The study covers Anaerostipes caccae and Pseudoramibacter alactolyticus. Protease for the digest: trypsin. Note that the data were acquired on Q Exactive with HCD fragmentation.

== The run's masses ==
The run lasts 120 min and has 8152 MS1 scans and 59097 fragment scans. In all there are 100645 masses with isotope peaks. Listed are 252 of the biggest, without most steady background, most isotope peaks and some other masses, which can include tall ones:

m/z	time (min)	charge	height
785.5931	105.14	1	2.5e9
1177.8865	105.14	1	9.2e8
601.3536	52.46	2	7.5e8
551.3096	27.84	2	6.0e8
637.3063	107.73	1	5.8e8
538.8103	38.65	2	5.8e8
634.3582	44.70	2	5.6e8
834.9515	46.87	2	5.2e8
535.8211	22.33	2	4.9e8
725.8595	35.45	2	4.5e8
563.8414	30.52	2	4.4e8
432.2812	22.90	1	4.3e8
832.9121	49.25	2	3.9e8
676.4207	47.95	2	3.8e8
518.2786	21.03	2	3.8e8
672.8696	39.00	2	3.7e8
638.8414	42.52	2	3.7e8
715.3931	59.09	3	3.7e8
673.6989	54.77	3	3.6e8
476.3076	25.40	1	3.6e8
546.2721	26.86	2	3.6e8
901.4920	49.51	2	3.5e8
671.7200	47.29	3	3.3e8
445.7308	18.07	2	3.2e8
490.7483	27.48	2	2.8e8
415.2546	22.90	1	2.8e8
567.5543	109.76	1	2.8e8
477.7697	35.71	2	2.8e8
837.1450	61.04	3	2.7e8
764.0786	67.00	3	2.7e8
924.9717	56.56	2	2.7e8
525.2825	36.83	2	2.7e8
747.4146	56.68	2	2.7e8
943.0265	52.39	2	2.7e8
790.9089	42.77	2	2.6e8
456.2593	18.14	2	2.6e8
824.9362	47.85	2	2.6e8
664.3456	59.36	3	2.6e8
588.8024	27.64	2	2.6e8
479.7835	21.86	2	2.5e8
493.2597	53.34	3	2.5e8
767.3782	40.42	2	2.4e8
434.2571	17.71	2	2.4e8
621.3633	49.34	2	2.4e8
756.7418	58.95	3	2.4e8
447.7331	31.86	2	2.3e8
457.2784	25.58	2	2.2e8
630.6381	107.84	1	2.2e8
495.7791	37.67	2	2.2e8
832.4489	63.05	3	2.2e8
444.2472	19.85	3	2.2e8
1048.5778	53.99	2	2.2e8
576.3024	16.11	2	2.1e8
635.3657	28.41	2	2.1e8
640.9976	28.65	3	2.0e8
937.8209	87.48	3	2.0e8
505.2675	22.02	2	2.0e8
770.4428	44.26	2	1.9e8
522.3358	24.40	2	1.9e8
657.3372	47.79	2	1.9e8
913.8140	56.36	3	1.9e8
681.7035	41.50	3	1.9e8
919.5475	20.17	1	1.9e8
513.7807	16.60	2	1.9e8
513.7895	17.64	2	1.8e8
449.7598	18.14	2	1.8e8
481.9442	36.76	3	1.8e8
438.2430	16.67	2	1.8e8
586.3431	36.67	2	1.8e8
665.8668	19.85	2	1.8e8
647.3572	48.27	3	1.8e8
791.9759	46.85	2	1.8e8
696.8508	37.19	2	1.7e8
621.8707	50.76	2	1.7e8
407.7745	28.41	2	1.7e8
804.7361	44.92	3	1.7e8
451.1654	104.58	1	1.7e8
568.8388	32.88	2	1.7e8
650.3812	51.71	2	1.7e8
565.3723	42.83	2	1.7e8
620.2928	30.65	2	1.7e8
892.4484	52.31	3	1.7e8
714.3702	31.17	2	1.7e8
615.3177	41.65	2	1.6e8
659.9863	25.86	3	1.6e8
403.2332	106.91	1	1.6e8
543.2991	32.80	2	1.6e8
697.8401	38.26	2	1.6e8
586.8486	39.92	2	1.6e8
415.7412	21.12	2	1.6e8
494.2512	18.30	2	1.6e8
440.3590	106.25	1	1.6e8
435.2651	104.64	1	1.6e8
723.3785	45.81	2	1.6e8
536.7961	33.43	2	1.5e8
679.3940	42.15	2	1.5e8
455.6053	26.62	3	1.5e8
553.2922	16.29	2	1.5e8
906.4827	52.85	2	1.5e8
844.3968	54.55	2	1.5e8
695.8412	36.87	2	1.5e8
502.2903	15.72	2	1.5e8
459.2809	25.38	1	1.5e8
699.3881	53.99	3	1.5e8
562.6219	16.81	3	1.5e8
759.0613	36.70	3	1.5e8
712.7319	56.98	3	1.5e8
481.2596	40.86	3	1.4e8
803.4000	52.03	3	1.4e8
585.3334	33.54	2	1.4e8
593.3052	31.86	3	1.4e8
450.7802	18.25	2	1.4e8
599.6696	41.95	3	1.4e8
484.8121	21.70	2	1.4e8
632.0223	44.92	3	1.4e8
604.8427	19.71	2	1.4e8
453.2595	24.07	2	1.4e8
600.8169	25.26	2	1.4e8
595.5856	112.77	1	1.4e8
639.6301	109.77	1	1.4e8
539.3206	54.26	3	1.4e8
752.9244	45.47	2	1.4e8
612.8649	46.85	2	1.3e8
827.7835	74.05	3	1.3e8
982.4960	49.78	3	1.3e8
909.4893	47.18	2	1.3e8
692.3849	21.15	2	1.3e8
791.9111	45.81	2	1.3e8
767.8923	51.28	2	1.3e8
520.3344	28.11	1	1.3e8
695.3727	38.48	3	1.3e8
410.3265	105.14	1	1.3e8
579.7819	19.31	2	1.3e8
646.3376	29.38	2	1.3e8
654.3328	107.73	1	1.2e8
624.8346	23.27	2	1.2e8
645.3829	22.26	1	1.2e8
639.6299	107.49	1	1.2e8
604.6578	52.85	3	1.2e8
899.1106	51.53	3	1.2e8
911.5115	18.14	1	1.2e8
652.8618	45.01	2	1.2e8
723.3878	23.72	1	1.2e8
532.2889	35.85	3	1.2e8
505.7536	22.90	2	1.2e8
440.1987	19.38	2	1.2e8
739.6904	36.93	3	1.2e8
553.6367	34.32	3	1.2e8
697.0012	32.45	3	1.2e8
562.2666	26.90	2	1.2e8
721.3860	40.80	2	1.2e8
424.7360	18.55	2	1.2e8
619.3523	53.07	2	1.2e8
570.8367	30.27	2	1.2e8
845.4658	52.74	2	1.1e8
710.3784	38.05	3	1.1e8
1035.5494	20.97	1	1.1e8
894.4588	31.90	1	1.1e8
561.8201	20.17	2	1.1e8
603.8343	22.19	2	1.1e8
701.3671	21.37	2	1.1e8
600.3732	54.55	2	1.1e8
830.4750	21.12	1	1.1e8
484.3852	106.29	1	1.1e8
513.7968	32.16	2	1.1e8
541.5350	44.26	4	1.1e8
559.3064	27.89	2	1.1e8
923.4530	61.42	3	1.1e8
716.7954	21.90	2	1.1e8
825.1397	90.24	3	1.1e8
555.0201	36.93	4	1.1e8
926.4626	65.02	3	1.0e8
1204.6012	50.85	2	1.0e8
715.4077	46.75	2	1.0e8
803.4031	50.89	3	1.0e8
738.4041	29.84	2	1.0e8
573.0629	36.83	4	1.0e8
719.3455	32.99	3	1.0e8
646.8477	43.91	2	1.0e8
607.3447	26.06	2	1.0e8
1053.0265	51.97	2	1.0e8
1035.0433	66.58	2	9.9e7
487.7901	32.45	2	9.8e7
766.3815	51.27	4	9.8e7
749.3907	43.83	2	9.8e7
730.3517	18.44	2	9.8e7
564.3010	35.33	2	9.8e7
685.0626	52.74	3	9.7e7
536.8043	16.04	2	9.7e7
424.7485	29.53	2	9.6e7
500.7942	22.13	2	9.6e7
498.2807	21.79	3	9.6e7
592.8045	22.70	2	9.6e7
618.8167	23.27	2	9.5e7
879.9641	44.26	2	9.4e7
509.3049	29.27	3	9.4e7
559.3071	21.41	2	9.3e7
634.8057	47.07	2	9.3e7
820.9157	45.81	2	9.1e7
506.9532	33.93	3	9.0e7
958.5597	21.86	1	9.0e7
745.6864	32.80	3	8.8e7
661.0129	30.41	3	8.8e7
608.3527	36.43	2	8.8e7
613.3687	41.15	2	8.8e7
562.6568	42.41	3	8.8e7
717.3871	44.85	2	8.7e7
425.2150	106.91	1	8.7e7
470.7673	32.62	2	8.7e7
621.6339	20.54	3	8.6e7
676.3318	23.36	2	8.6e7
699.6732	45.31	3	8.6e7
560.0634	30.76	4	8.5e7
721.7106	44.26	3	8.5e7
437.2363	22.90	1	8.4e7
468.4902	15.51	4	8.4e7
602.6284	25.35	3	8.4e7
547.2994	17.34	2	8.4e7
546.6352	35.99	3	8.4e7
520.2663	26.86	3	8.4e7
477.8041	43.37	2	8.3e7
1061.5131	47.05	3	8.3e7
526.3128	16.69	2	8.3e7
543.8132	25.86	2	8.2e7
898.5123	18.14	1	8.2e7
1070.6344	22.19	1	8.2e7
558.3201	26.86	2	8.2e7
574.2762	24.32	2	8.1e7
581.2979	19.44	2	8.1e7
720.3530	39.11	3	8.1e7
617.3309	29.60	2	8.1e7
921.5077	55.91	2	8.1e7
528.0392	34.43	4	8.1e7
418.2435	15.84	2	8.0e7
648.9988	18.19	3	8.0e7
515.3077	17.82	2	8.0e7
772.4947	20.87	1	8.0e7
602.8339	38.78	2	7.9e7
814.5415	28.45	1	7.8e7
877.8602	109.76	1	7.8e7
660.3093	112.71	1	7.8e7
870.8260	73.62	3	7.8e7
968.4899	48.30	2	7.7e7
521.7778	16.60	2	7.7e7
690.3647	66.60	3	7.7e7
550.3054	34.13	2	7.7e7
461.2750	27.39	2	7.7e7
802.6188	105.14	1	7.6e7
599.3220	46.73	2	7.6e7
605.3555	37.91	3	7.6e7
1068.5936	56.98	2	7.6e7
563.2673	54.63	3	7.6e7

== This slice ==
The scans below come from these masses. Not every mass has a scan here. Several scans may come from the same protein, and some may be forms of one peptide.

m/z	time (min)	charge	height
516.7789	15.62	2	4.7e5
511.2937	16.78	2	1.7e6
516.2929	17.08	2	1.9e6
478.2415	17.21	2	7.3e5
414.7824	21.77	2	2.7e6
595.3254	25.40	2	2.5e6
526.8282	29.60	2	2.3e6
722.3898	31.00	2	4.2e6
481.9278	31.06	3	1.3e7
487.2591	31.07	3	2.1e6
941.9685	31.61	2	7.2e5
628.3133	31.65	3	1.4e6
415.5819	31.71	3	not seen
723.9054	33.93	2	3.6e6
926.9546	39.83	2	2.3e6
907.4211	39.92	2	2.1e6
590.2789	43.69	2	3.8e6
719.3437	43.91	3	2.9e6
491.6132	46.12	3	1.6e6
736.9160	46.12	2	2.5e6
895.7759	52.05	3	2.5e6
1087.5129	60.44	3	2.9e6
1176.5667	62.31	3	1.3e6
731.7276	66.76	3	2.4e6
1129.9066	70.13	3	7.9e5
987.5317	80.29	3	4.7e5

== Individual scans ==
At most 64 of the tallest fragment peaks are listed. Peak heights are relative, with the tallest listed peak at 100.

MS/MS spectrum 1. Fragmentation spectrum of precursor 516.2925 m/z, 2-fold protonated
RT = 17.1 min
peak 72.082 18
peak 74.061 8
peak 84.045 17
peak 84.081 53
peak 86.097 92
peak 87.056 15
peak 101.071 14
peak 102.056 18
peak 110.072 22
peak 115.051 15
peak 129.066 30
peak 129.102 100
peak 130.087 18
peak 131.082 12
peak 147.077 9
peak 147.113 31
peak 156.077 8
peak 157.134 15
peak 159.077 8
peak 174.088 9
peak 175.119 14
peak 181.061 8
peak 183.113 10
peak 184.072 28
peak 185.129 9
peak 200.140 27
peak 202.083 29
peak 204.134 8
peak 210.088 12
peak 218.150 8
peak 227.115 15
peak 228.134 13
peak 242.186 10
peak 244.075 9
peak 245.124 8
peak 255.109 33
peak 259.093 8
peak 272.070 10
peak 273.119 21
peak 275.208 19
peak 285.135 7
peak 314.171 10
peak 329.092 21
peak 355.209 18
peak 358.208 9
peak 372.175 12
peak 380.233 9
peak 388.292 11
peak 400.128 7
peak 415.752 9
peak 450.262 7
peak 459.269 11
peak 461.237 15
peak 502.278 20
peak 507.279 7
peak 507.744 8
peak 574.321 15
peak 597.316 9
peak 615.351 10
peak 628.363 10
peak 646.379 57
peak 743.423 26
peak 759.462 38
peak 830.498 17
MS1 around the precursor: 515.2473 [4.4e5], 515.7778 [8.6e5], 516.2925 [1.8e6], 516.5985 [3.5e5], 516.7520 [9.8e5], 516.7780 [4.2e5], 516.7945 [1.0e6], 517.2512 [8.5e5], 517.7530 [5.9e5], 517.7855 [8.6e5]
Best hit: GGSAIEELKK
Match probability: 99%
Alternative assignments: none
Interpreted peaks: immonium E-H2O = 84.045 | immonium K-NH3 = 84.081 | immonium L/I = 86.097 | a2 = 87.056 | immonium E = 102.056 | b2 = 115.051 | y1-H2O = 129.102 | y1-NH3 = 130.087 | int(SA-CO) = 131.082 | y1 = 147.113 | int(AI-CO) = 157.134 | int(SA) = 159.077 | a3 = 174.088 | b3-H2O = 184.072 | int(AI) = 185.129 | b3 = 202.083 | int(LK) = 242.186 | a4 = 245.124 | b4-H2O = 255.109 | int(EE) = 259.093 | b4 = 273.119 | y2 = 275.208 | int(AIE) = 314.171 | int(IEE) = 372.175 | y6++ = 380.233 | y3 = 388.292 | y7++ = 415.752 | y8-H2O++ = 450.262 | y8++ = 459.269 | y5-H2O = 628.363 | y5 = 646.379 | y6 = 759.462 | y7 = 830.498

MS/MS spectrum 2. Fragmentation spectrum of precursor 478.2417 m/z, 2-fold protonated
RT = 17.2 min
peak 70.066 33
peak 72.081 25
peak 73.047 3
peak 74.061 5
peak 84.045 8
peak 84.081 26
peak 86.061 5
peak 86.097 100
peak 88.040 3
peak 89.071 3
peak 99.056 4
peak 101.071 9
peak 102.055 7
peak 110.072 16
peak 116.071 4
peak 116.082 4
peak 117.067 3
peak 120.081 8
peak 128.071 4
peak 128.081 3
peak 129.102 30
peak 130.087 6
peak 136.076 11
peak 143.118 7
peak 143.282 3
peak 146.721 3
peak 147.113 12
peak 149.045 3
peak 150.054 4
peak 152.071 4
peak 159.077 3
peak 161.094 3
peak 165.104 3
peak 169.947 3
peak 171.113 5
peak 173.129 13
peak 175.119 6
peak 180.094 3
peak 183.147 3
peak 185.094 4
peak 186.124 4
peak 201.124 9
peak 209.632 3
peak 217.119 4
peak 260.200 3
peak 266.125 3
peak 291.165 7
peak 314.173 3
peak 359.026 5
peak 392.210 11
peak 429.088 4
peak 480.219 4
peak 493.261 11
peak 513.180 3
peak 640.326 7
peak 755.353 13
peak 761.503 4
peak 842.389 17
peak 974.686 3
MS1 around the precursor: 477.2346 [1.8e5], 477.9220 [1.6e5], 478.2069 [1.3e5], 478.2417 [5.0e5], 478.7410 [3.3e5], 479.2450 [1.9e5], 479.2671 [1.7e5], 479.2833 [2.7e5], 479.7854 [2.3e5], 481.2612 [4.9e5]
Best hit: LSDFTTGSK
Match probability: 99%
Alternative assignments: none
Interpreted peaks: immonium T = 74.061 | immonium K-NH3 = 84.081 | immonium L/I = 86.097 | immonium D = 88.040 | immonium F = 120.081 | y1-H2O = 129.102 | y1-NH3 = 130.087 | y1 = 147.113 | int(TG) = 159.077 | a2 = 173.129 | b2 = 201.124 | y2-NH3 = 217.119 | y3 = 291.165 | y4 = 392.210 | y5 = 493.261 | y6 = 640.326 | y7 = 755.353 | y8 = 842.389

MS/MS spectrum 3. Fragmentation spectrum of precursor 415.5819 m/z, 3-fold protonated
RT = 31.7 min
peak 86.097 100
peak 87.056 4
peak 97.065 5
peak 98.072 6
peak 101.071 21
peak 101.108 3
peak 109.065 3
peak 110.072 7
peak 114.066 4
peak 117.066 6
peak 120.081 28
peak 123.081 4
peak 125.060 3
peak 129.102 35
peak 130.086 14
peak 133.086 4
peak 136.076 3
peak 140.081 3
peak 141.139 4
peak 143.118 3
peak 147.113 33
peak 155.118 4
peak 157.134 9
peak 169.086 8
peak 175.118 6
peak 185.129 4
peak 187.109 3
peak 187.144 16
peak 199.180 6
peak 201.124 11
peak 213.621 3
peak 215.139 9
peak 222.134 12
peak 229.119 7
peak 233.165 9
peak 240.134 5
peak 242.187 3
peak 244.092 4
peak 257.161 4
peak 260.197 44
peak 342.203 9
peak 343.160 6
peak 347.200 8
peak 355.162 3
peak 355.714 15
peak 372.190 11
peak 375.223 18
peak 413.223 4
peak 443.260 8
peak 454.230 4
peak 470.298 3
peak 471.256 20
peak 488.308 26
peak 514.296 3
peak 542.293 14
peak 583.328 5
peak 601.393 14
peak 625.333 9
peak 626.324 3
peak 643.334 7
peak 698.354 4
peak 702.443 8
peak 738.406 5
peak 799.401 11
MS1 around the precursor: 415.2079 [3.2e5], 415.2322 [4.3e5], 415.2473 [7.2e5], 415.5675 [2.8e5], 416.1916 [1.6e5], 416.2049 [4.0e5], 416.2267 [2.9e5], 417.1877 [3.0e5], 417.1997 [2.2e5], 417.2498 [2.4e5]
Best hit: KQDVATLIDLK at M+1
Match probability: 99%
Alternative assignments: none
Interpreted peaks: immonium L/I = 86.097 | immonium Q = 101.071 | a1 = 101.108 | b2-H2O++ = 120.081 | y1-H2O = 129.102 | y1-NH3 = 130.086 | y1 = 147.113 | int(TL-CO) = 187.144 | int(ID-CO) = 201.124 | int(TL) = 215.139 | int(ID) = 229.119 | b2-NH3 = 240.134 | y2-H2O = 242.187 | int(QD) = 244.092 | b2 = 257.161 | y2 = 260.197 | int(LID) = 342.203 | int(QDV) = 343.160 | b3-NH3 = 355.162 | b3 = 372.190 | y3 = 375.223 | a4 = 443.260 | b4-NH3 = 454.230 | y4-H2O = 470.298 | b4 = 471.256 | y4 = 488.308 | a5 = 514.296 | b5 = 542.293 | y5 = 601.393 | b6-H2O = 625.333 | b6 = 643.334 | y6 = 702.443

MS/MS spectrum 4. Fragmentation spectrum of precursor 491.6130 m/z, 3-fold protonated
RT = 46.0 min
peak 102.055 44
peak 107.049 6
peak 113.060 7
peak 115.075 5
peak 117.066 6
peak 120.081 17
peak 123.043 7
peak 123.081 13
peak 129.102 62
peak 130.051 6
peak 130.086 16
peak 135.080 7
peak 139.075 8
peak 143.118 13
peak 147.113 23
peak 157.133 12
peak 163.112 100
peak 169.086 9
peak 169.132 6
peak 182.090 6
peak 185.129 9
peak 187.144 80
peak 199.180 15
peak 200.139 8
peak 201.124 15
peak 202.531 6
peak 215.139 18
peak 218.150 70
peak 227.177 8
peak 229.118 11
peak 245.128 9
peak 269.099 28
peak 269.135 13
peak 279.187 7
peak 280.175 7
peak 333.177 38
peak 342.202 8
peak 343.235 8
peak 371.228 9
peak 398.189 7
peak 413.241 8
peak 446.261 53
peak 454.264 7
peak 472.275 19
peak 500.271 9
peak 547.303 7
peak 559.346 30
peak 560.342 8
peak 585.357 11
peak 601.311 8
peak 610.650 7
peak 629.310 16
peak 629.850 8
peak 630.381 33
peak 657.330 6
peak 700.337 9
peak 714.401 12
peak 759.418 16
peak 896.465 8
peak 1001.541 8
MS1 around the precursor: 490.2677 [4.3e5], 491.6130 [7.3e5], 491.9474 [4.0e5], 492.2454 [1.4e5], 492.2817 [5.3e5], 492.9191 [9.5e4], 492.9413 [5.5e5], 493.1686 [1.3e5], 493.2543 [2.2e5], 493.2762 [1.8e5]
Best hit: TIKELEEALIDAK
Match probability: 99%
Alternative assignments: none
Interpreted peaks: immonium E = 102.055 | y1-H2O = 129.102 | y1-NH3 = 130.086 | y1 = 147.113 | int(AL-CO) = 157.133 | int(AL) = 185.129 | a2 = 187.144 | int(LI-CO) = 199.180 | y2-H2O = 200.139 | y2-NH3 = 201.124 | b2 = 215.139 | y2 = 218.150 | int(LI) = 227.177 | int(ID) = 229.118 | y5++ = 280.175 | y3 = 333.177 | int(LID) = 342.202 | b3 = 343.235 | int(IKE) = 371.228 | int(ALID) = 413.241 | y4 = 446.261 | b4-H2O = 454.264 | b4 = 472.275 | int(KELE) = 500.271 | y5 = 559.346 | b5 = 585.357 | y11++ = 629.850 | y6 = 630.381 | b6 = 714.401 | y7 = 759.418 | b8-H2O = 896.465 | y9 = 1001.541

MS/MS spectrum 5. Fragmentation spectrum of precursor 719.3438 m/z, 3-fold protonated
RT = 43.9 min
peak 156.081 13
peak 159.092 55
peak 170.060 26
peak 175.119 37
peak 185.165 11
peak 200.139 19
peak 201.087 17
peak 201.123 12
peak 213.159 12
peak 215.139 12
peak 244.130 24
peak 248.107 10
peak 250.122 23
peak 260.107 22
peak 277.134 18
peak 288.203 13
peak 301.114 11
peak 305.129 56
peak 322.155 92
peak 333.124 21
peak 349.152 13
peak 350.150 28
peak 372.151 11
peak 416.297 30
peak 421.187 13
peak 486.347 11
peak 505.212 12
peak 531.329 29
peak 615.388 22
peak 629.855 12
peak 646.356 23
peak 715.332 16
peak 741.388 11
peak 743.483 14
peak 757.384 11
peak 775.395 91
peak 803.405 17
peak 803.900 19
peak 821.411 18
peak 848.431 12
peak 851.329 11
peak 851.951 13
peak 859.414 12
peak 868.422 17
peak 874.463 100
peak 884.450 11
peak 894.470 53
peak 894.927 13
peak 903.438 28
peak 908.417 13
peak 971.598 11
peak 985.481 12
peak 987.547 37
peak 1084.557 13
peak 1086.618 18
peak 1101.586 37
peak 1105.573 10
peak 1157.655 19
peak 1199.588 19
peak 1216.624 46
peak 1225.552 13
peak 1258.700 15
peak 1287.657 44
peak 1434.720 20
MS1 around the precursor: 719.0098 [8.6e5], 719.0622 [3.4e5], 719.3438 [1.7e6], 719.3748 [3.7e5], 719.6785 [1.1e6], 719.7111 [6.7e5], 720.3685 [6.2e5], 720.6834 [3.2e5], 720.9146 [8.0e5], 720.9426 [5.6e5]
Best hit: WYAEGNFADNLVEDDKIR at M+1
Match probability: 99%
Alternative assignments: none
Interpreted peaks: immonium W = 159.092 | y1 = 175.119 | int(LV-CO) = 185.165 | y3-NH3++ = 200.139 | int(AE) = 201.087 | int(LV) = 213.159 | int(DK) = 244.130 | y2 = 288.203 | int(EGN) = 301.114 | a2 = 322.155 | b2 = 350.150 | int(AEGN) = 372.151 | y3 = 416.297 | b3 = 421.187 | y4 = 531.329 | y5 = 646.356 | y6-H2O = 757.384 | y6 = 775.395 | y14++ = 803.405 | y14++ isotope = 803.900 | b7-NH3 = 851.329 | y15-NH3++ = 859.414 | y7 = 874.463 | y16-NH3++ = 894.927 | y16++ = 903.438 | y8 = 987.547 | y9-NH3 = 1084.557 | y9 = 1101.586 | y10-NH3 = 1199.588 | y10 = 1216.624 | y11 = 1287.657 | y12 = 1434.720

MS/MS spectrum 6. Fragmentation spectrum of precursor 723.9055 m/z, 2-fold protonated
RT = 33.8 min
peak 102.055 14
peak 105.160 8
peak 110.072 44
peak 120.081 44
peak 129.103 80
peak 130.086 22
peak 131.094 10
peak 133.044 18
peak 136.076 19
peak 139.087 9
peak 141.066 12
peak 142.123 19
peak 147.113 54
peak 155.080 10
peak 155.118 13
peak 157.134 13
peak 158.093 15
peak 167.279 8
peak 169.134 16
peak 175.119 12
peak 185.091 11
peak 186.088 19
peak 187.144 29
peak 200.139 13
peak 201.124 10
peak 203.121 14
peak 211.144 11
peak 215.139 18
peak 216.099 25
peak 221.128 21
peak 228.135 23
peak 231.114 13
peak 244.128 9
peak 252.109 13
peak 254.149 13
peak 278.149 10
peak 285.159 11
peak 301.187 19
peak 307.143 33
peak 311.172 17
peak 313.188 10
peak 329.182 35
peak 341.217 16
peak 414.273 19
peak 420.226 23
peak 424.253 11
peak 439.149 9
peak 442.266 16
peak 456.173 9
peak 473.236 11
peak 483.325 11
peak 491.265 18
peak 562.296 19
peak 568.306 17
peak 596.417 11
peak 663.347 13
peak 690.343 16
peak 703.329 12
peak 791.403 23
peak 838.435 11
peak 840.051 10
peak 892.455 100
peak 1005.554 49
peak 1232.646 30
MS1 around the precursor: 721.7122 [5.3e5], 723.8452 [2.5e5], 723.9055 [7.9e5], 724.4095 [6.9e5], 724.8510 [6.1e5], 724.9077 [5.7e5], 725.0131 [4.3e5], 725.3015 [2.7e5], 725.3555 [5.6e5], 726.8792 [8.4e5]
Best hit: LTGGLITQTAALC(cam)K
Match probability: 99%
Alternative assignments: none
Interpreted peaks: y1-H2O = 129.103 | y1-NH3 = 130.086 | immonium C(cam) = 133.044 | y1 = 147.113 | a2 = 187.144 | b2 = 215.139 | int(TGG) = 216.099 | int(GGL) = 228.135 | int(TAA) = 244.128 | b3-H2O = 254.149 | a4 = 301.187 | y2 = 307.143 | b4-H2O = 311.172 | b4 = 329.182 | int(GGLI) = 341.217 | a5 = 414.273 | y3 = 420.226 | b5-H2O = 424.253 | b5 = 442.266 | y4 = 491.265 | y5 = 562.296 | y6 = 663.347 | y7 = 791.403 | y8 = 892.455 | y9 = 1005.554

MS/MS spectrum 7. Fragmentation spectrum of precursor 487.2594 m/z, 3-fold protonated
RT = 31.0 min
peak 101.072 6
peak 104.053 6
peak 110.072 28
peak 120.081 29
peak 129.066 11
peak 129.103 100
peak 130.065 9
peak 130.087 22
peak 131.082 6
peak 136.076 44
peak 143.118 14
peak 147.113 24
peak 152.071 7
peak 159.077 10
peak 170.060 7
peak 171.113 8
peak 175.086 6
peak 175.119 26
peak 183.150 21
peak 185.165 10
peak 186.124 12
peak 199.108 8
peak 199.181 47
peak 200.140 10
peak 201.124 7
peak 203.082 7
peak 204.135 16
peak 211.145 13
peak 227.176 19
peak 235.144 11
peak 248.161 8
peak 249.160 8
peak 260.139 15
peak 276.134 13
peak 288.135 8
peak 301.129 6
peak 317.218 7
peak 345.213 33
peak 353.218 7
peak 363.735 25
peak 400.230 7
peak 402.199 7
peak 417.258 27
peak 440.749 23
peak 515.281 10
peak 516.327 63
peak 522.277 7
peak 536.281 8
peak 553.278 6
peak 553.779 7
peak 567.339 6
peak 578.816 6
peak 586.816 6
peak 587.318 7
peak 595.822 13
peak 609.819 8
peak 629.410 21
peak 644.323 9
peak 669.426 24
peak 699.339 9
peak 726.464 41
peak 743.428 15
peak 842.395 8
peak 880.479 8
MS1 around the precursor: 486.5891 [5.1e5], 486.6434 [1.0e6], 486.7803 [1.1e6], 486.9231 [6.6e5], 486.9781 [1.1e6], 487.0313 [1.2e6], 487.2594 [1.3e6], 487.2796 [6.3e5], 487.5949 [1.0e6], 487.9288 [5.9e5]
Best hit: TW(ox)IYHGEVLPTK
Match probability: 50%
Alternative assignments: none
Interpreted peaks: immonium H = 110.072 | y1-H2O = 129.103 | y1-NH3 = 130.087 | immonium Y = 136.076 | y1 = 147.113 | y2 = 248.161 | a2 = 276.134 | y3 = 345.213 | y8++ = 440.749 | y9++ = 522.277 | y10++ = 578.816 | y7 = 743.428 | y8 = 880.479

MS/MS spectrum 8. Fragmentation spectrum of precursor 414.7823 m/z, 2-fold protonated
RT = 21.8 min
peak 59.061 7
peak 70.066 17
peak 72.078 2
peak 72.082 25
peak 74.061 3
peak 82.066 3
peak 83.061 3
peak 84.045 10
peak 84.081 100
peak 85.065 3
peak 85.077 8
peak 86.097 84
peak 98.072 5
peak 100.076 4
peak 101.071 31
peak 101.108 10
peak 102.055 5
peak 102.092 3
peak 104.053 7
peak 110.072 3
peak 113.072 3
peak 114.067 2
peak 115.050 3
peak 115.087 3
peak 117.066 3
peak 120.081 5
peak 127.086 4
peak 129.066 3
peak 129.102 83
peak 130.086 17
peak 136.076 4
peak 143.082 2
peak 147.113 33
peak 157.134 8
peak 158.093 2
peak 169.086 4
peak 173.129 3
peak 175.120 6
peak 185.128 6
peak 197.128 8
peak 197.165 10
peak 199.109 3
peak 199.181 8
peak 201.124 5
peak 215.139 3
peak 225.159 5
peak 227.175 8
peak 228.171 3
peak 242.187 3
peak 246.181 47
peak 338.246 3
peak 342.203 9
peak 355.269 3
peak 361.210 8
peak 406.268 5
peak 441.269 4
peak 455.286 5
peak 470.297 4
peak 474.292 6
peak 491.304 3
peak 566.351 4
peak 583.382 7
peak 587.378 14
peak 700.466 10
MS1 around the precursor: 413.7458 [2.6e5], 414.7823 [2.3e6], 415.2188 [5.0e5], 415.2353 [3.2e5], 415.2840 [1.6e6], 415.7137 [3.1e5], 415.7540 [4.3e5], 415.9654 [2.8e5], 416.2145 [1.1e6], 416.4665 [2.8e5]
Best hit: KLLIDVK
Match probability: 98%
Alternative assignments: none
Interpreted peaks: immonium V = 72.082 | immonium K-NH3 = 84.081 | immonium L/I = 86.097 | a1 = 101.108 | y1-H2O = 129.102 | y1-NH3 = 130.086 | y1 = 147.113 | b2-NH3 = 225.159 | y2-H2O = 228.171 | b2 = 242.187 | y2 = 246.181 | b3-NH3 = 338.246 | int(LID) = 342.203 | b3 = 355.269 | y3 = 361.210 | precursor-NH3++ = 406.268 | int(LIDV) = 441.269 | int(LLID) = 455.286 | y4 = 474.292 | b5-NH3 = 566.351 | b5 = 583.382 | y5 = 587.378 | y6 = 700.466

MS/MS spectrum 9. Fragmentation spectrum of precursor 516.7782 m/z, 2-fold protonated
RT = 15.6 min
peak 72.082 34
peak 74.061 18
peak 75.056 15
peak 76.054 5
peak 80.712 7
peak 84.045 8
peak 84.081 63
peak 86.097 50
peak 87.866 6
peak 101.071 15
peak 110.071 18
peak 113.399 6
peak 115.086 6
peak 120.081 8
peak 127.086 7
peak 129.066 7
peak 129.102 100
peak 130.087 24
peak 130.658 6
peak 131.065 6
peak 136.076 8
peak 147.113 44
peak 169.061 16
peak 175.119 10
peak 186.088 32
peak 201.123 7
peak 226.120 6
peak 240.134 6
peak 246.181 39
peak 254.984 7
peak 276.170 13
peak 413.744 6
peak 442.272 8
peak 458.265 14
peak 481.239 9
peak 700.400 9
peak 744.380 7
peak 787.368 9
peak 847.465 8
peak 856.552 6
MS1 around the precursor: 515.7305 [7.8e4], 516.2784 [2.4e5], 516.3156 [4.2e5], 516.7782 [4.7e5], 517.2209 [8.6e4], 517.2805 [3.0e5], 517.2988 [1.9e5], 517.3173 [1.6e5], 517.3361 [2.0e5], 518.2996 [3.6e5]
Best hit: GQFKNPDVK
Match probability: 90%
Alternative assignments: none
Interpreted peaks: immonium V = 72.082 | immonium Q-NH3 = 84.045 | immonium K-NH3 = 84.081 | immonium Q = 101.071 | immonium F = 120.081 | y1-H2O = 129.102 | y1-NH3 = 130.087 | y1 = 147.113 | b2-NH3 = 169.061 | b2 = 186.088 | y2 = 246.181 | y4 = 458.265 | y6 = 700.400 | b7 = 787.368 | y7 = 847.465

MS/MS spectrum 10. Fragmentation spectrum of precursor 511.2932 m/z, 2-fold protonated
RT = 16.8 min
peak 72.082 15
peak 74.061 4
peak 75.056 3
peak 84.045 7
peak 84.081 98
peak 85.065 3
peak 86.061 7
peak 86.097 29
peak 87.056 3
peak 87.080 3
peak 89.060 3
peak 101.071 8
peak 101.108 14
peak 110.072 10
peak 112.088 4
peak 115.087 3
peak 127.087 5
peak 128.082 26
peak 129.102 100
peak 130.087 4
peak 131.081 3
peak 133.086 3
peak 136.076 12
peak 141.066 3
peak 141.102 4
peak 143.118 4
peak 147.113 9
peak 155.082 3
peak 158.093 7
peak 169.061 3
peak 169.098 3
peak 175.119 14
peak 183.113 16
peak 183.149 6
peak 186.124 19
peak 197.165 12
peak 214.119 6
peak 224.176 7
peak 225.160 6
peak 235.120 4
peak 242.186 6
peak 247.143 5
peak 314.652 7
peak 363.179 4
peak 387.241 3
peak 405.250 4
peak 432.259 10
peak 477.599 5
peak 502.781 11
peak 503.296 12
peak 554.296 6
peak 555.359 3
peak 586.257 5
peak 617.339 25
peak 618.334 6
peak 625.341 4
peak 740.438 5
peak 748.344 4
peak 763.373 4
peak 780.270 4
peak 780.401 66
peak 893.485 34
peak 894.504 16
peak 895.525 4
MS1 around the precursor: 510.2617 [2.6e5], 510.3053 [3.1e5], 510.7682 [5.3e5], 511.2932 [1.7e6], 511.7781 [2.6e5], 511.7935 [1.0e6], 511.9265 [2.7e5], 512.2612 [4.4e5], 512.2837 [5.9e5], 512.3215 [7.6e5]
Best hit: KLYNAGISR
Match probability: 99%
Alternative assignments: none
Interpreted peaks: immonium K-NH3 = 84.081 | immonium L/I = 86.097 | immonium N = 87.056 | a1 = 101.108 | immonium R-NH3 = 112.088 | immonium Y = 136.076 | y1-NH3 = 158.093 | y1 = 175.119 | b2-H2O = 224.176 | b2-NH3 = 225.160 | b2 = 242.186 | b3-H2O = 387.241 | b3 = 405.250 | y4 = 432.259 | precursor-NH3++ = 502.781 | y5 = 503.296 | y6 = 617.339 | y7-NH3 = 763.373 | y7 = 780.401 | y8 = 893.485

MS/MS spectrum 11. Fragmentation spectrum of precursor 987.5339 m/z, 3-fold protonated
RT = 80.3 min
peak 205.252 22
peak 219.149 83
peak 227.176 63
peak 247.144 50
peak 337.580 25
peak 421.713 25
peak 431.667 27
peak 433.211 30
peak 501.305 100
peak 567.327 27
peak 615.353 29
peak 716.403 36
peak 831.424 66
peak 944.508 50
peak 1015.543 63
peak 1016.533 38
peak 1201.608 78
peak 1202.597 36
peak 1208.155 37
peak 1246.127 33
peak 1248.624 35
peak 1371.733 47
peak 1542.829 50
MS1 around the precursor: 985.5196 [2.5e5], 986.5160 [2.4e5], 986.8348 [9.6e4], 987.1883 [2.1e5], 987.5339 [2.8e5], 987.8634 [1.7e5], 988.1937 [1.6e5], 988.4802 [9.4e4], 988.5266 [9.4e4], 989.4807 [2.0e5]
Best hit: FVEGIFTIFGHGIAVGLGEALDTNPGSLK at M+1
Match probability: 90%
Alternative assignments: none
Interpreted peaks: a2 = 219.149 | b2 = 247.144 | b4 = 433.211 | y5 = 501.305 | y6 = 615.353 | y7 = 716.403 | y8 = 831.424 | y9 = 944.508 | y10 = 1015.543 | y12 = 1201.608 | y14 = 1371.733

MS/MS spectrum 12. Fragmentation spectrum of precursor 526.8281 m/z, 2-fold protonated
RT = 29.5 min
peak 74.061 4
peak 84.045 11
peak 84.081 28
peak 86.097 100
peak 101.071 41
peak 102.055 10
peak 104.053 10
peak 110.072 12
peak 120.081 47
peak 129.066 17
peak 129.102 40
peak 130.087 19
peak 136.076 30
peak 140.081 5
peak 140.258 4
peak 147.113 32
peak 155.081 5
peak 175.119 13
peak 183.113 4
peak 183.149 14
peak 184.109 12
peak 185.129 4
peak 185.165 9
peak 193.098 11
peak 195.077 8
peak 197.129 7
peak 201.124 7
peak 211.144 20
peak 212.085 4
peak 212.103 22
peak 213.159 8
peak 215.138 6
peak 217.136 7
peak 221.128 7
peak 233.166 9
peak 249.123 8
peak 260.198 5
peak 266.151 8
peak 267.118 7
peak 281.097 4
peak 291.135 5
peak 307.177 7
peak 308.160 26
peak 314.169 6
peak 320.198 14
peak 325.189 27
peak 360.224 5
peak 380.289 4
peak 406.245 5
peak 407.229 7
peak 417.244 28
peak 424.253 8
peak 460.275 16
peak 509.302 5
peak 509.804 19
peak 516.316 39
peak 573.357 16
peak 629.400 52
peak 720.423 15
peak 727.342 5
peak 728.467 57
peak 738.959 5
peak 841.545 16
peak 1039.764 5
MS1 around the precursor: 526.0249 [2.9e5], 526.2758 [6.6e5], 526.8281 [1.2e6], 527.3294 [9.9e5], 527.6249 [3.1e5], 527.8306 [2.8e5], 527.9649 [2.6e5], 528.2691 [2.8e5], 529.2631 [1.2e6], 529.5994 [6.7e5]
Best hit: NPLVIVGGGVK
Match probability: 99%
Alternative assignments: none
Interpreted peaks: immonium K-NH3 = 84.081 | immonium L/I = 86.097 | y1-H2O = 129.102 | y1-NH3 = 130.087 | y1 = 147.113 | int(PL-CO) = 183.149 | a2 = 184.109 | int(LV-CO) = 185.165 | b2-NH3 = 195.077 | int(PL) = 211.144 | b2 = 212.103 | int(LV) = 213.159 | b3-H2O = 307.177 | b3-NH3 = 308.160 | b3 = 325.189 | y4 = 360.224 | b4-H2O = 406.245 | b4-NH3 = 407.229 | y5 = 417.244 | b4 = 424.253 | y6 = 516.316 | y7 = 629.400 | y8 = 728.467 | y9 = 841.545

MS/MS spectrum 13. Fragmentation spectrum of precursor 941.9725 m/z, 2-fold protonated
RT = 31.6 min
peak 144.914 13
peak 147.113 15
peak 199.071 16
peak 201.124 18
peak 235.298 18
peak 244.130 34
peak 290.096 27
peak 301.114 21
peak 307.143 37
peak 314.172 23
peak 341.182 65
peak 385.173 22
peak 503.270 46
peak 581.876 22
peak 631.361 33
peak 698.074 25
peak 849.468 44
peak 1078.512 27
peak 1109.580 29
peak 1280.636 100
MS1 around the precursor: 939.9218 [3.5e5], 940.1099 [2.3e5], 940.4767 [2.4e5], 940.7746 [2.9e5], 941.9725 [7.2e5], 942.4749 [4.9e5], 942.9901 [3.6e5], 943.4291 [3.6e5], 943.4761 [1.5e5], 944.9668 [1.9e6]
Best hit: SDSLSITTNDAFKPVC(cam)K
Match probability: 90%
Alternative assignments: none
Interpreted peaks: y1 = 147.113 | int(SL) = 201.124 | b3 = 290.096 | int(NDA) = 301.114 | y2 = 307.143 | b4-H2O = 385.173 | y4 = 503.270 | y5 = 631.361 | y7 = 849.468 | y11 = 1280.636

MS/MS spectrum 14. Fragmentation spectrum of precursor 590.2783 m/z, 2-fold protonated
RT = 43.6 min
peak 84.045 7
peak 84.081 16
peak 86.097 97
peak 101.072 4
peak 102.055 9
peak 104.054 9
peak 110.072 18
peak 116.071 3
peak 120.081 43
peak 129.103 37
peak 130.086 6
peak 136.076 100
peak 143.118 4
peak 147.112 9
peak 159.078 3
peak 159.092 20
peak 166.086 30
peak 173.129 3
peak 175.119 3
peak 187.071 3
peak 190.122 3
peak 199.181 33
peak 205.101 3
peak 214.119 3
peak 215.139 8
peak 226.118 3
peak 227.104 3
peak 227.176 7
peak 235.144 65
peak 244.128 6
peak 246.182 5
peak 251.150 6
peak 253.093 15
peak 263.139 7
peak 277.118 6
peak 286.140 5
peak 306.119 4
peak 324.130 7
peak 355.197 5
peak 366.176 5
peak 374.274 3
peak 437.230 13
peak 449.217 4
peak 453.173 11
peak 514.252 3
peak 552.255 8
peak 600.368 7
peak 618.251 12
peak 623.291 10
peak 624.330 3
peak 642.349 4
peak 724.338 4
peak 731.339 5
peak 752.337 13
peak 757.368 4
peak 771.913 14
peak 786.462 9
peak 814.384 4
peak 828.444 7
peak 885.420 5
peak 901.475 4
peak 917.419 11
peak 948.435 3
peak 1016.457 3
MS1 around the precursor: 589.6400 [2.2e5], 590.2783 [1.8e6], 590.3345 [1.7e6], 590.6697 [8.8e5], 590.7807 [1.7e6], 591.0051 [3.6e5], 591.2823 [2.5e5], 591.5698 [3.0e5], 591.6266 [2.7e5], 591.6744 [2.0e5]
Best hit: YVWLHDAEF
Match probability: 99%
Alternative assignments: none
Interpreted peaks: immonium E-H2O = 84.045 | immonium L/I = 86.097 | immonium E = 102.055 | immonium H = 110.072 | immonium F = 120.081 | immonium Y = 136.076 | int(DA-CO) = 159.078 | immonium W = 159.092 | y1 = 166.086 | int(DA) = 187.071 | a2 = 235.144 | int(LH) = 251.150 | int(HD) = 253.093 | b2 = 263.139 | y2-H2O = 277.118 | int(HDA) = 324.130 | y6++ = 366.176 | int(WLH) = 437.230 | b3 = 449.217 | int(HDAE) = 453.173 | int(WLHD) = 552.255 | y5 = 618.251 | y6 = 731.339 | b6 = 814.384 | b7 = 885.420 | y7 = 917.419

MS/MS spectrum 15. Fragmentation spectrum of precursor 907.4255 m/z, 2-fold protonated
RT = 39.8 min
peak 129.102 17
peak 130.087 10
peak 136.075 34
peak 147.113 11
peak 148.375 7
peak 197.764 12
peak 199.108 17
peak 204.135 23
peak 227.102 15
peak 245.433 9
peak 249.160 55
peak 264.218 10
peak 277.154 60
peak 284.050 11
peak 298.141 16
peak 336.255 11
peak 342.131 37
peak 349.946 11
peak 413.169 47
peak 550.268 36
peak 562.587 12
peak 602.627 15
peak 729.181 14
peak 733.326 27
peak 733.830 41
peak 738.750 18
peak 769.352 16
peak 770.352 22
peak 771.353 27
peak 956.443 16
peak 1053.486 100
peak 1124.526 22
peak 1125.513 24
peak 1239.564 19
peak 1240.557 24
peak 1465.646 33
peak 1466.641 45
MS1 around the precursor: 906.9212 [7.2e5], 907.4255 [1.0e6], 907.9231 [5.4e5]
Best hit: LYAPEDAPWGYSC(cam)VGK at M+1
Match probability: 99%
Alternative assignments: none
Interpreted peaks: y1-H2O = 129.102 | y1-NH3 = 130.087 | immonium Y = 136.075 | y1 = 147.113 | int(PE-CO) = 199.108 | y2 = 204.135 | int(PE) = 227.102 | a2 = 249.160 | b2 = 277.154 | int(APE) = 298.141 | int(PED) = 342.131 | int(APED) = 413.169 | y5 = 550.268 | y13++ = 733.326 | y13++ isotope = 733.830 | y7 = 770.352 | y7 isotope = 771.353 | y8 = 956.443 | y9 = 1053.486 | y10 = 1124.526 | y11 = 1239.564 | y11 isotope = 1240.557 | y13 = 1465.646 | y13 isotope = 1466.641

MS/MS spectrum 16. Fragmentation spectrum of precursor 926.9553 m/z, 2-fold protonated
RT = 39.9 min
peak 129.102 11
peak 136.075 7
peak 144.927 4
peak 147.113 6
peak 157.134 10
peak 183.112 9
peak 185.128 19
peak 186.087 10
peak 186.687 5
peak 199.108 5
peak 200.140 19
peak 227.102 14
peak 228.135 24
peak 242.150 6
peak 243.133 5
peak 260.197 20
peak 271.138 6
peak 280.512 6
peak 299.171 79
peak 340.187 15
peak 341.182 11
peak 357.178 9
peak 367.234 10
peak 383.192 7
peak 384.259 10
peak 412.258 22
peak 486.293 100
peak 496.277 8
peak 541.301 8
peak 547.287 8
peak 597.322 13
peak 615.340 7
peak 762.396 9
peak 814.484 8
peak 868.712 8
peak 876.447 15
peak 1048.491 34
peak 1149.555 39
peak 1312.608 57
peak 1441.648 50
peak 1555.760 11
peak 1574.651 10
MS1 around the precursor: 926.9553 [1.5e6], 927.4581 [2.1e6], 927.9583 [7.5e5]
Best hit: LANIEYTGDNFEPEIK
Match probability: 99%
Alternative assignments: none
Interpreted peaks: y1-H2O = 129.102 | immonium Y = 136.075 | y1 = 147.113 | a2 = 157.134 | b2 = 185.128 | int(AN) = 186.087 | int(EP-CO) = 199.108 | int(NI-CO) = 200.140 | int(EP) = 227.102 | int(NI) = 228.135 | int(IE) = 243.133 | y2 = 260.197 | b3 = 299.171 | int(PEI) = 340.187 | int(NIE) = 357.178 | a4 = 384.259 | b4 = 412.258 | y4 = 486.293 | b5 = 541.301 | y5-H2O = 597.322 | y5 = 615.340 | y6 = 762.396 | y7 = 876.447 | y9 = 1048.491 | y10 = 1149.555 | y11 = 1312.608 | y12 = 1441.648

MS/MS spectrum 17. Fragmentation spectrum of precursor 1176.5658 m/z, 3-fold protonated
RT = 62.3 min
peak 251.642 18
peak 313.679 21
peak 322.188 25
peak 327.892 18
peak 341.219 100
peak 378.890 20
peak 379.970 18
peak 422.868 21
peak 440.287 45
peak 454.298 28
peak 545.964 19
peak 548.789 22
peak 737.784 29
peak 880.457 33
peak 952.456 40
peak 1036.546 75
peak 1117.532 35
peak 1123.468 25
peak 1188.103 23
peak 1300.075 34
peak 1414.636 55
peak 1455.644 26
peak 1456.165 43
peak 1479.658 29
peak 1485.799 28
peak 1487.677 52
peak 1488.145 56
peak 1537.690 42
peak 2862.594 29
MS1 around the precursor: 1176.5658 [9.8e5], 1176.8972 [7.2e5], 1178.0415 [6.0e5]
Best hit: INILVFDN(deam)C(cam)GFGC(cam)INNLQM(ox)NHGVGSLATEFR
Match probability: 60%
Alternative assignments: INILVFDNC(cam)GFGC(cam)INNLQM(ox)NHGVGSLATEFR at M+1 - 25%
A deamidated peptide is hard to tell from a heavier isotope of the unmodified one.
Interpreted peaks for the first candidate: y2 = 322.188 | b3 = 341.219 | int(NILV) = 440.287 | b4 = 454.298 | y8 = 880.457 | y17++ = 952.456 | y10 = 1036.546 | y20++ = 1117.532 | y25++ = 1414.636 | y26-NH3++ = 1479.658 | y26++ = 1488.145 | y27++ = 1537.690

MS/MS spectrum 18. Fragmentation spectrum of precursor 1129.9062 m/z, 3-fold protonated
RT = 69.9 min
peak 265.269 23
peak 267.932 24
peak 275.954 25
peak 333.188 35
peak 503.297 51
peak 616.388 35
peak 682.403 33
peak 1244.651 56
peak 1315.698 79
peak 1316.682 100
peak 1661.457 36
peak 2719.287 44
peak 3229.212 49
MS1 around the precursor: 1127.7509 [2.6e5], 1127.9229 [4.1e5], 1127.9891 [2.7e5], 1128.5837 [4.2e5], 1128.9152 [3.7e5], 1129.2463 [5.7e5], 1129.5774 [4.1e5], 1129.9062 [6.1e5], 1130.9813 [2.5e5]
Best hit: SSHPYC(cam)LGGIGVTGTLAAN(deam)TIADEADVVIAVGTR at M+1
Match probability: 45%
Alternative assignments: SSHPYC(cam)LGGIGVTGTLAANTIADEADVVIAVGTR at M+2 - 15%
A deamidated peptide is hard to tell from a heavier isotope of the unmodified one.
Interpreted peaks for the first candidate: y3 = 333.188 | y5 = 503.297 | y6 = 616.388 | y12 = 1244.651 | y13 = 1315.698

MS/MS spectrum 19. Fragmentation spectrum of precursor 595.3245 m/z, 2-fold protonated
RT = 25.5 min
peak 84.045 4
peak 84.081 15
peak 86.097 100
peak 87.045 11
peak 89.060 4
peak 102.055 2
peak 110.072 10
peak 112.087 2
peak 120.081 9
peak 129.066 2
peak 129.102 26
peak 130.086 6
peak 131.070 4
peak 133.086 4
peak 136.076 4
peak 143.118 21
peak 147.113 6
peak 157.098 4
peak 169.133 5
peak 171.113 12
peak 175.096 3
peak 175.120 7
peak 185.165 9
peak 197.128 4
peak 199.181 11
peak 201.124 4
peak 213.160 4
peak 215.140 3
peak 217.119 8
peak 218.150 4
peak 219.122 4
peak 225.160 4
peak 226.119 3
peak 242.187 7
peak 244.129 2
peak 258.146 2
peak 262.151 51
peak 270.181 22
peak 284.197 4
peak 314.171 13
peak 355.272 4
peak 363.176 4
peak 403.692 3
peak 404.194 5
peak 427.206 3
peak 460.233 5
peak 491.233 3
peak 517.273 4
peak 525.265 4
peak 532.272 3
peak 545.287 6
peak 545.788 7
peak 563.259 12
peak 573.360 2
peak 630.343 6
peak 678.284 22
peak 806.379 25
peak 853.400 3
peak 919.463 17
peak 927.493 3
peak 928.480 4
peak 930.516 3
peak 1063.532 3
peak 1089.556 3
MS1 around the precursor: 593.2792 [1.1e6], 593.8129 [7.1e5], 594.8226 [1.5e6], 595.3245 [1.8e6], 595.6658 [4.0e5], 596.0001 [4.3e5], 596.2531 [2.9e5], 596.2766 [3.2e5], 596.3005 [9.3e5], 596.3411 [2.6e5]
Best hit: VGIIKDWDSR at M+1
Match probability: 99%
Alternative assignments: none
Interpreted peaks: immonium K-NH3 = 84.081 | immonium L/I = 86.097 | immonium R-NH3 = 112.087 | a2 = 129.102 | int(GI-CO) = 143.118 | b2 = 157.098 | int(GI) = 171.113 | y1 = 175.120 | a3 = 242.187 | int(KD) = 244.129 | y2 = 262.151 | b3 = 270.181 | int(GII) = 284.197 | int(IIK) = 355.272 | y6++ = 403.692 | y6++ isotope = 404.194 | y7++ = 460.233 | y9++ = 545.287 | y9++ isotope = 545.788 | y4 = 563.259 | y5 = 678.284 | y6 = 806.379 | y7 = 919.463 | b8 = 927.493

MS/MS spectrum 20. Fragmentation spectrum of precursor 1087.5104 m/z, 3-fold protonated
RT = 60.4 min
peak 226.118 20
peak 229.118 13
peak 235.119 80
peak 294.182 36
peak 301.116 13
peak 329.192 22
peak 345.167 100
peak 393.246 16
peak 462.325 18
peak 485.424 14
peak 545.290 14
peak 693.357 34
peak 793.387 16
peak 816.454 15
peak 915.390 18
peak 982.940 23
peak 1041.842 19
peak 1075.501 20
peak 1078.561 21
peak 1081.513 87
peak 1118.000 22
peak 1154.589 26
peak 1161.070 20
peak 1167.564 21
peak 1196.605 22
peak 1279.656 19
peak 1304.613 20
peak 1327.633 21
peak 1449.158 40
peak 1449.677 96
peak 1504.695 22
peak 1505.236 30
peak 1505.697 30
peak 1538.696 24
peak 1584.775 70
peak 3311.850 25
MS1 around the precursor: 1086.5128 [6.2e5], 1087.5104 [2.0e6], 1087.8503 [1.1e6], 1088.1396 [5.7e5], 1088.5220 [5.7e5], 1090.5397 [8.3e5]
Best hit: HPQPETYYFLFDHPEGFGASFVGDQVFK at M+1
Match probability: 90%
Alternative assignments: none
Interpreted peaks: int(PQ) = 226.118 | b2 = 235.119 | y2 = 294.182 | int(GDQ) = 301.116 | b3-H2O = 345.167 | y3 = 393.246 | y6 = 693.357 | precursor-NH3+++ = 1081.513 | y11 = 1154.589 | y23-NH3++ = 1327.633 | y26-NH3++ = 1504.695 | b12 = 1538.696 | y15 = 1584.775

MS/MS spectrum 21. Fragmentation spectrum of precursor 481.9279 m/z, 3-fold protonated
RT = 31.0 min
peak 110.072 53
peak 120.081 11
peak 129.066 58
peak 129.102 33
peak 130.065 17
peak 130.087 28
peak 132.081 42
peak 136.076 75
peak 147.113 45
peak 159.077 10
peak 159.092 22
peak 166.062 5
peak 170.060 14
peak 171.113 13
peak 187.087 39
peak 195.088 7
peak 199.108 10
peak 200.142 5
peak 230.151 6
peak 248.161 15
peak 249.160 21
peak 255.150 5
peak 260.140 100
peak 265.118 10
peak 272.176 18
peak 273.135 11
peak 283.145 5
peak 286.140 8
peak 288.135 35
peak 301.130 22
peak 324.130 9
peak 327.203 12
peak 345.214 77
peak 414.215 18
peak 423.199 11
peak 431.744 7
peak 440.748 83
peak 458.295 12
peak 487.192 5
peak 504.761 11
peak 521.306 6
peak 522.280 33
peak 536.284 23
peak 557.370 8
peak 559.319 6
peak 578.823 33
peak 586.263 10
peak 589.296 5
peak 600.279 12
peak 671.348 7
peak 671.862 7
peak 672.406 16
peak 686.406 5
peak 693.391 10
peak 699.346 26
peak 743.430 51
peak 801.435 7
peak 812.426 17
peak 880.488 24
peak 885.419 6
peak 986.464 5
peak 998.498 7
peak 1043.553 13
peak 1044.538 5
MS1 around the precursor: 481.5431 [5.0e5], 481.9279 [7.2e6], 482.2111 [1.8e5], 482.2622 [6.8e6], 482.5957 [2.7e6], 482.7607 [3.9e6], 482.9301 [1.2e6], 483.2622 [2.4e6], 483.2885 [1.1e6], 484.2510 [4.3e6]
Best hit: TWIYHGEVLPTK
Match probability: 99%
Alternative assignments: none
Interpreted peaks: immonium H = 110.072 | y1-H2O = 129.102 | y1-NH3 = 130.087 | immonium Y = 136.076 | y1 = 147.113 | immonium W = 159.092 | int(PT-CO) = 171.113 | int(HG) = 195.088 | int(PT) = 199.108 | y2-H2O = 230.151 | y2 = 248.161 | a2 = 260.140 | int(YH-CO) = 273.135 | int(GEV) = 286.140 | b2 = 288.135 | int(YH) = 301.130 | int(HGE) = 324.130 | y3-H2O = 327.203 | y3 = 345.214 | int(IYH) = 414.215 | int(HGEV) = 423.199 | y8-H2O++ = 431.744 | y8++ = 440.748 | y4 = 458.295 | int(YHGE) = 487.192 | y9++ = 522.280 | y5 = 557.370 | y10++ = 578.823 | y11++ = 671.862 | y6 = 686.406 | y7 = 743.430 | y8 = 880.488 | y9 = 1043.553

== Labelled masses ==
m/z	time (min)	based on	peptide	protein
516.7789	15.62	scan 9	GQFKNPDVK	Thiamine pyrophosphate enzyme, central domain protein (B0MIN1)
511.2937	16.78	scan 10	KLYNAGISR	rpsC
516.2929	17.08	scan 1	GGSAIEELKK	rpsC
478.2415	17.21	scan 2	LSDFTTGSK	Thiamine pyrophosphate enzyme, central domain protein (B0MIN1)
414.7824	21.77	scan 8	KLLIDVK	rpsC
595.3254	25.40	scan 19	VGIIKDWDSR at M+1	rpsC
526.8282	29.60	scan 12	NPLVIVGGGVK	Thiamine pyrophosphate enzyme, central domain protein (B0MIN1)
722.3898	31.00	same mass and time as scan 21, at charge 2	TWIYHGEVLPTK	rpsC
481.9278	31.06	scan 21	TWIYHGEVLPTK	rpsC
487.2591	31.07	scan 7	TW(ox)IYHGEVLPTK (uncertain)	rpsC, if the peptide is right
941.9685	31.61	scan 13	SDSLSITTNDAFKPVC(cam)K	Thiamine pyrophosphate enzyme, central domain protein (B0MIN1)
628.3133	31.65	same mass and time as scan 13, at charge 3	SDSLSITTNDAFKPVC(cam)K	Thiamine pyrophosphate enzyme, central domain protein (B0MIN1)
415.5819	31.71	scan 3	KQDVATLIDLK at M+1	Thiamine pyrophosphate enzyme, central domain protein (B0MIN1)
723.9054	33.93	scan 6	LTGGLITQTAALC(cam)K	Thiamine pyrophosphate enzyme, central domain protein (B0MIN1)
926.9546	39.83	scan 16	LANIEYTGDNFEPEIK	Thiamine pyrophosphate enzyme, central domain protein (B0MIN1)
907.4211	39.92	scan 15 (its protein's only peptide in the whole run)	LYAPEDAPWGYSC(cam)VGK at M+1	Myo-inositol catabolism protein IolB (B0MIN2) (rests on one peptide)
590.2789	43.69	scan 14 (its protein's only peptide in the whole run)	YVWLHDAEF	Myo-inositol catabolism protein IolB (B0MIN2) (rests on one peptide)
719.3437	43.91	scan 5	WYAEGNFADNLVEDDKIR at M+1	rpsC
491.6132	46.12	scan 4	TIKELEEALIDAK	Thiamine pyrophosphate enzyme, central domain protein (B0MIN1)
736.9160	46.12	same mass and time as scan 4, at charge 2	TIKELEEALIDAK	Thiamine pyrophosphate enzyme, central domain protein (B0MIN1)
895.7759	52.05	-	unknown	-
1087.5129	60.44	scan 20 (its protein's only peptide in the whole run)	HPQPETYYFLFDHPEGFGASFVGDQVFK at M+1	Myo-inositol catabolism protein IolB (B0MIN2) (rests on one peptide)
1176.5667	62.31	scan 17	INILVFDN(deam)C(cam)GFGC(cam)INNLQM(ox)NHGVGSLATEFR (uncertain)	Thiamine pyrophosphate enzyme, central domain protein (B0MIN1), if the peptide is right
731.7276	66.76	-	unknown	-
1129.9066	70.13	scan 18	SSHPYC(cam)LGGIGVTGTLAAN(deam)TIADEADVVIAVGTR at M+1 (only a guess)	Thiamine pyrophosphate enzyme, central domain protein (B0MIN1), if the peptide is right
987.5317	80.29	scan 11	FVEGIFTIFGHGIAVGLGEALDTNPGSLK at M+1	Thiamine pyrophosphate enzyme, central domain protein (B0MIN1)

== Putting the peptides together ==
- Scans 1, 5, 8, 10, 19 and 21: 6 peptides of Small ribosomal subunit protein uS3 (rpsC, B0MGU3, Anaerostipes caccae). These scans cover residues 12-39, 45-53, 79-88, 97-103 and 199-210 of its 218 residues. Scan 7 may belong here too.
- Scans 2, 3, 4, 6, 9, 11, 12, 13 and 16: 9 peptides of Thiamine pyrophosphate enzyme, central domain protein (ANACAC_03486, B0MIN1, Anaerostipes caccae). These scans cover residues 32-60, 137-153, 233-243, 308-325, 386-401, 414-427 and 578-601 of its 645 residues. Scans 17 and 18 may belong here too.
- Scans 14, 15 and 20: 3 peptides of Myo-inositol catabolism protein IolB (ANACAC_03487, B0MIN2, Anaerostipes caccae). These scans cover residues 120-135, 178-205 and 255-263 of its 263 residues.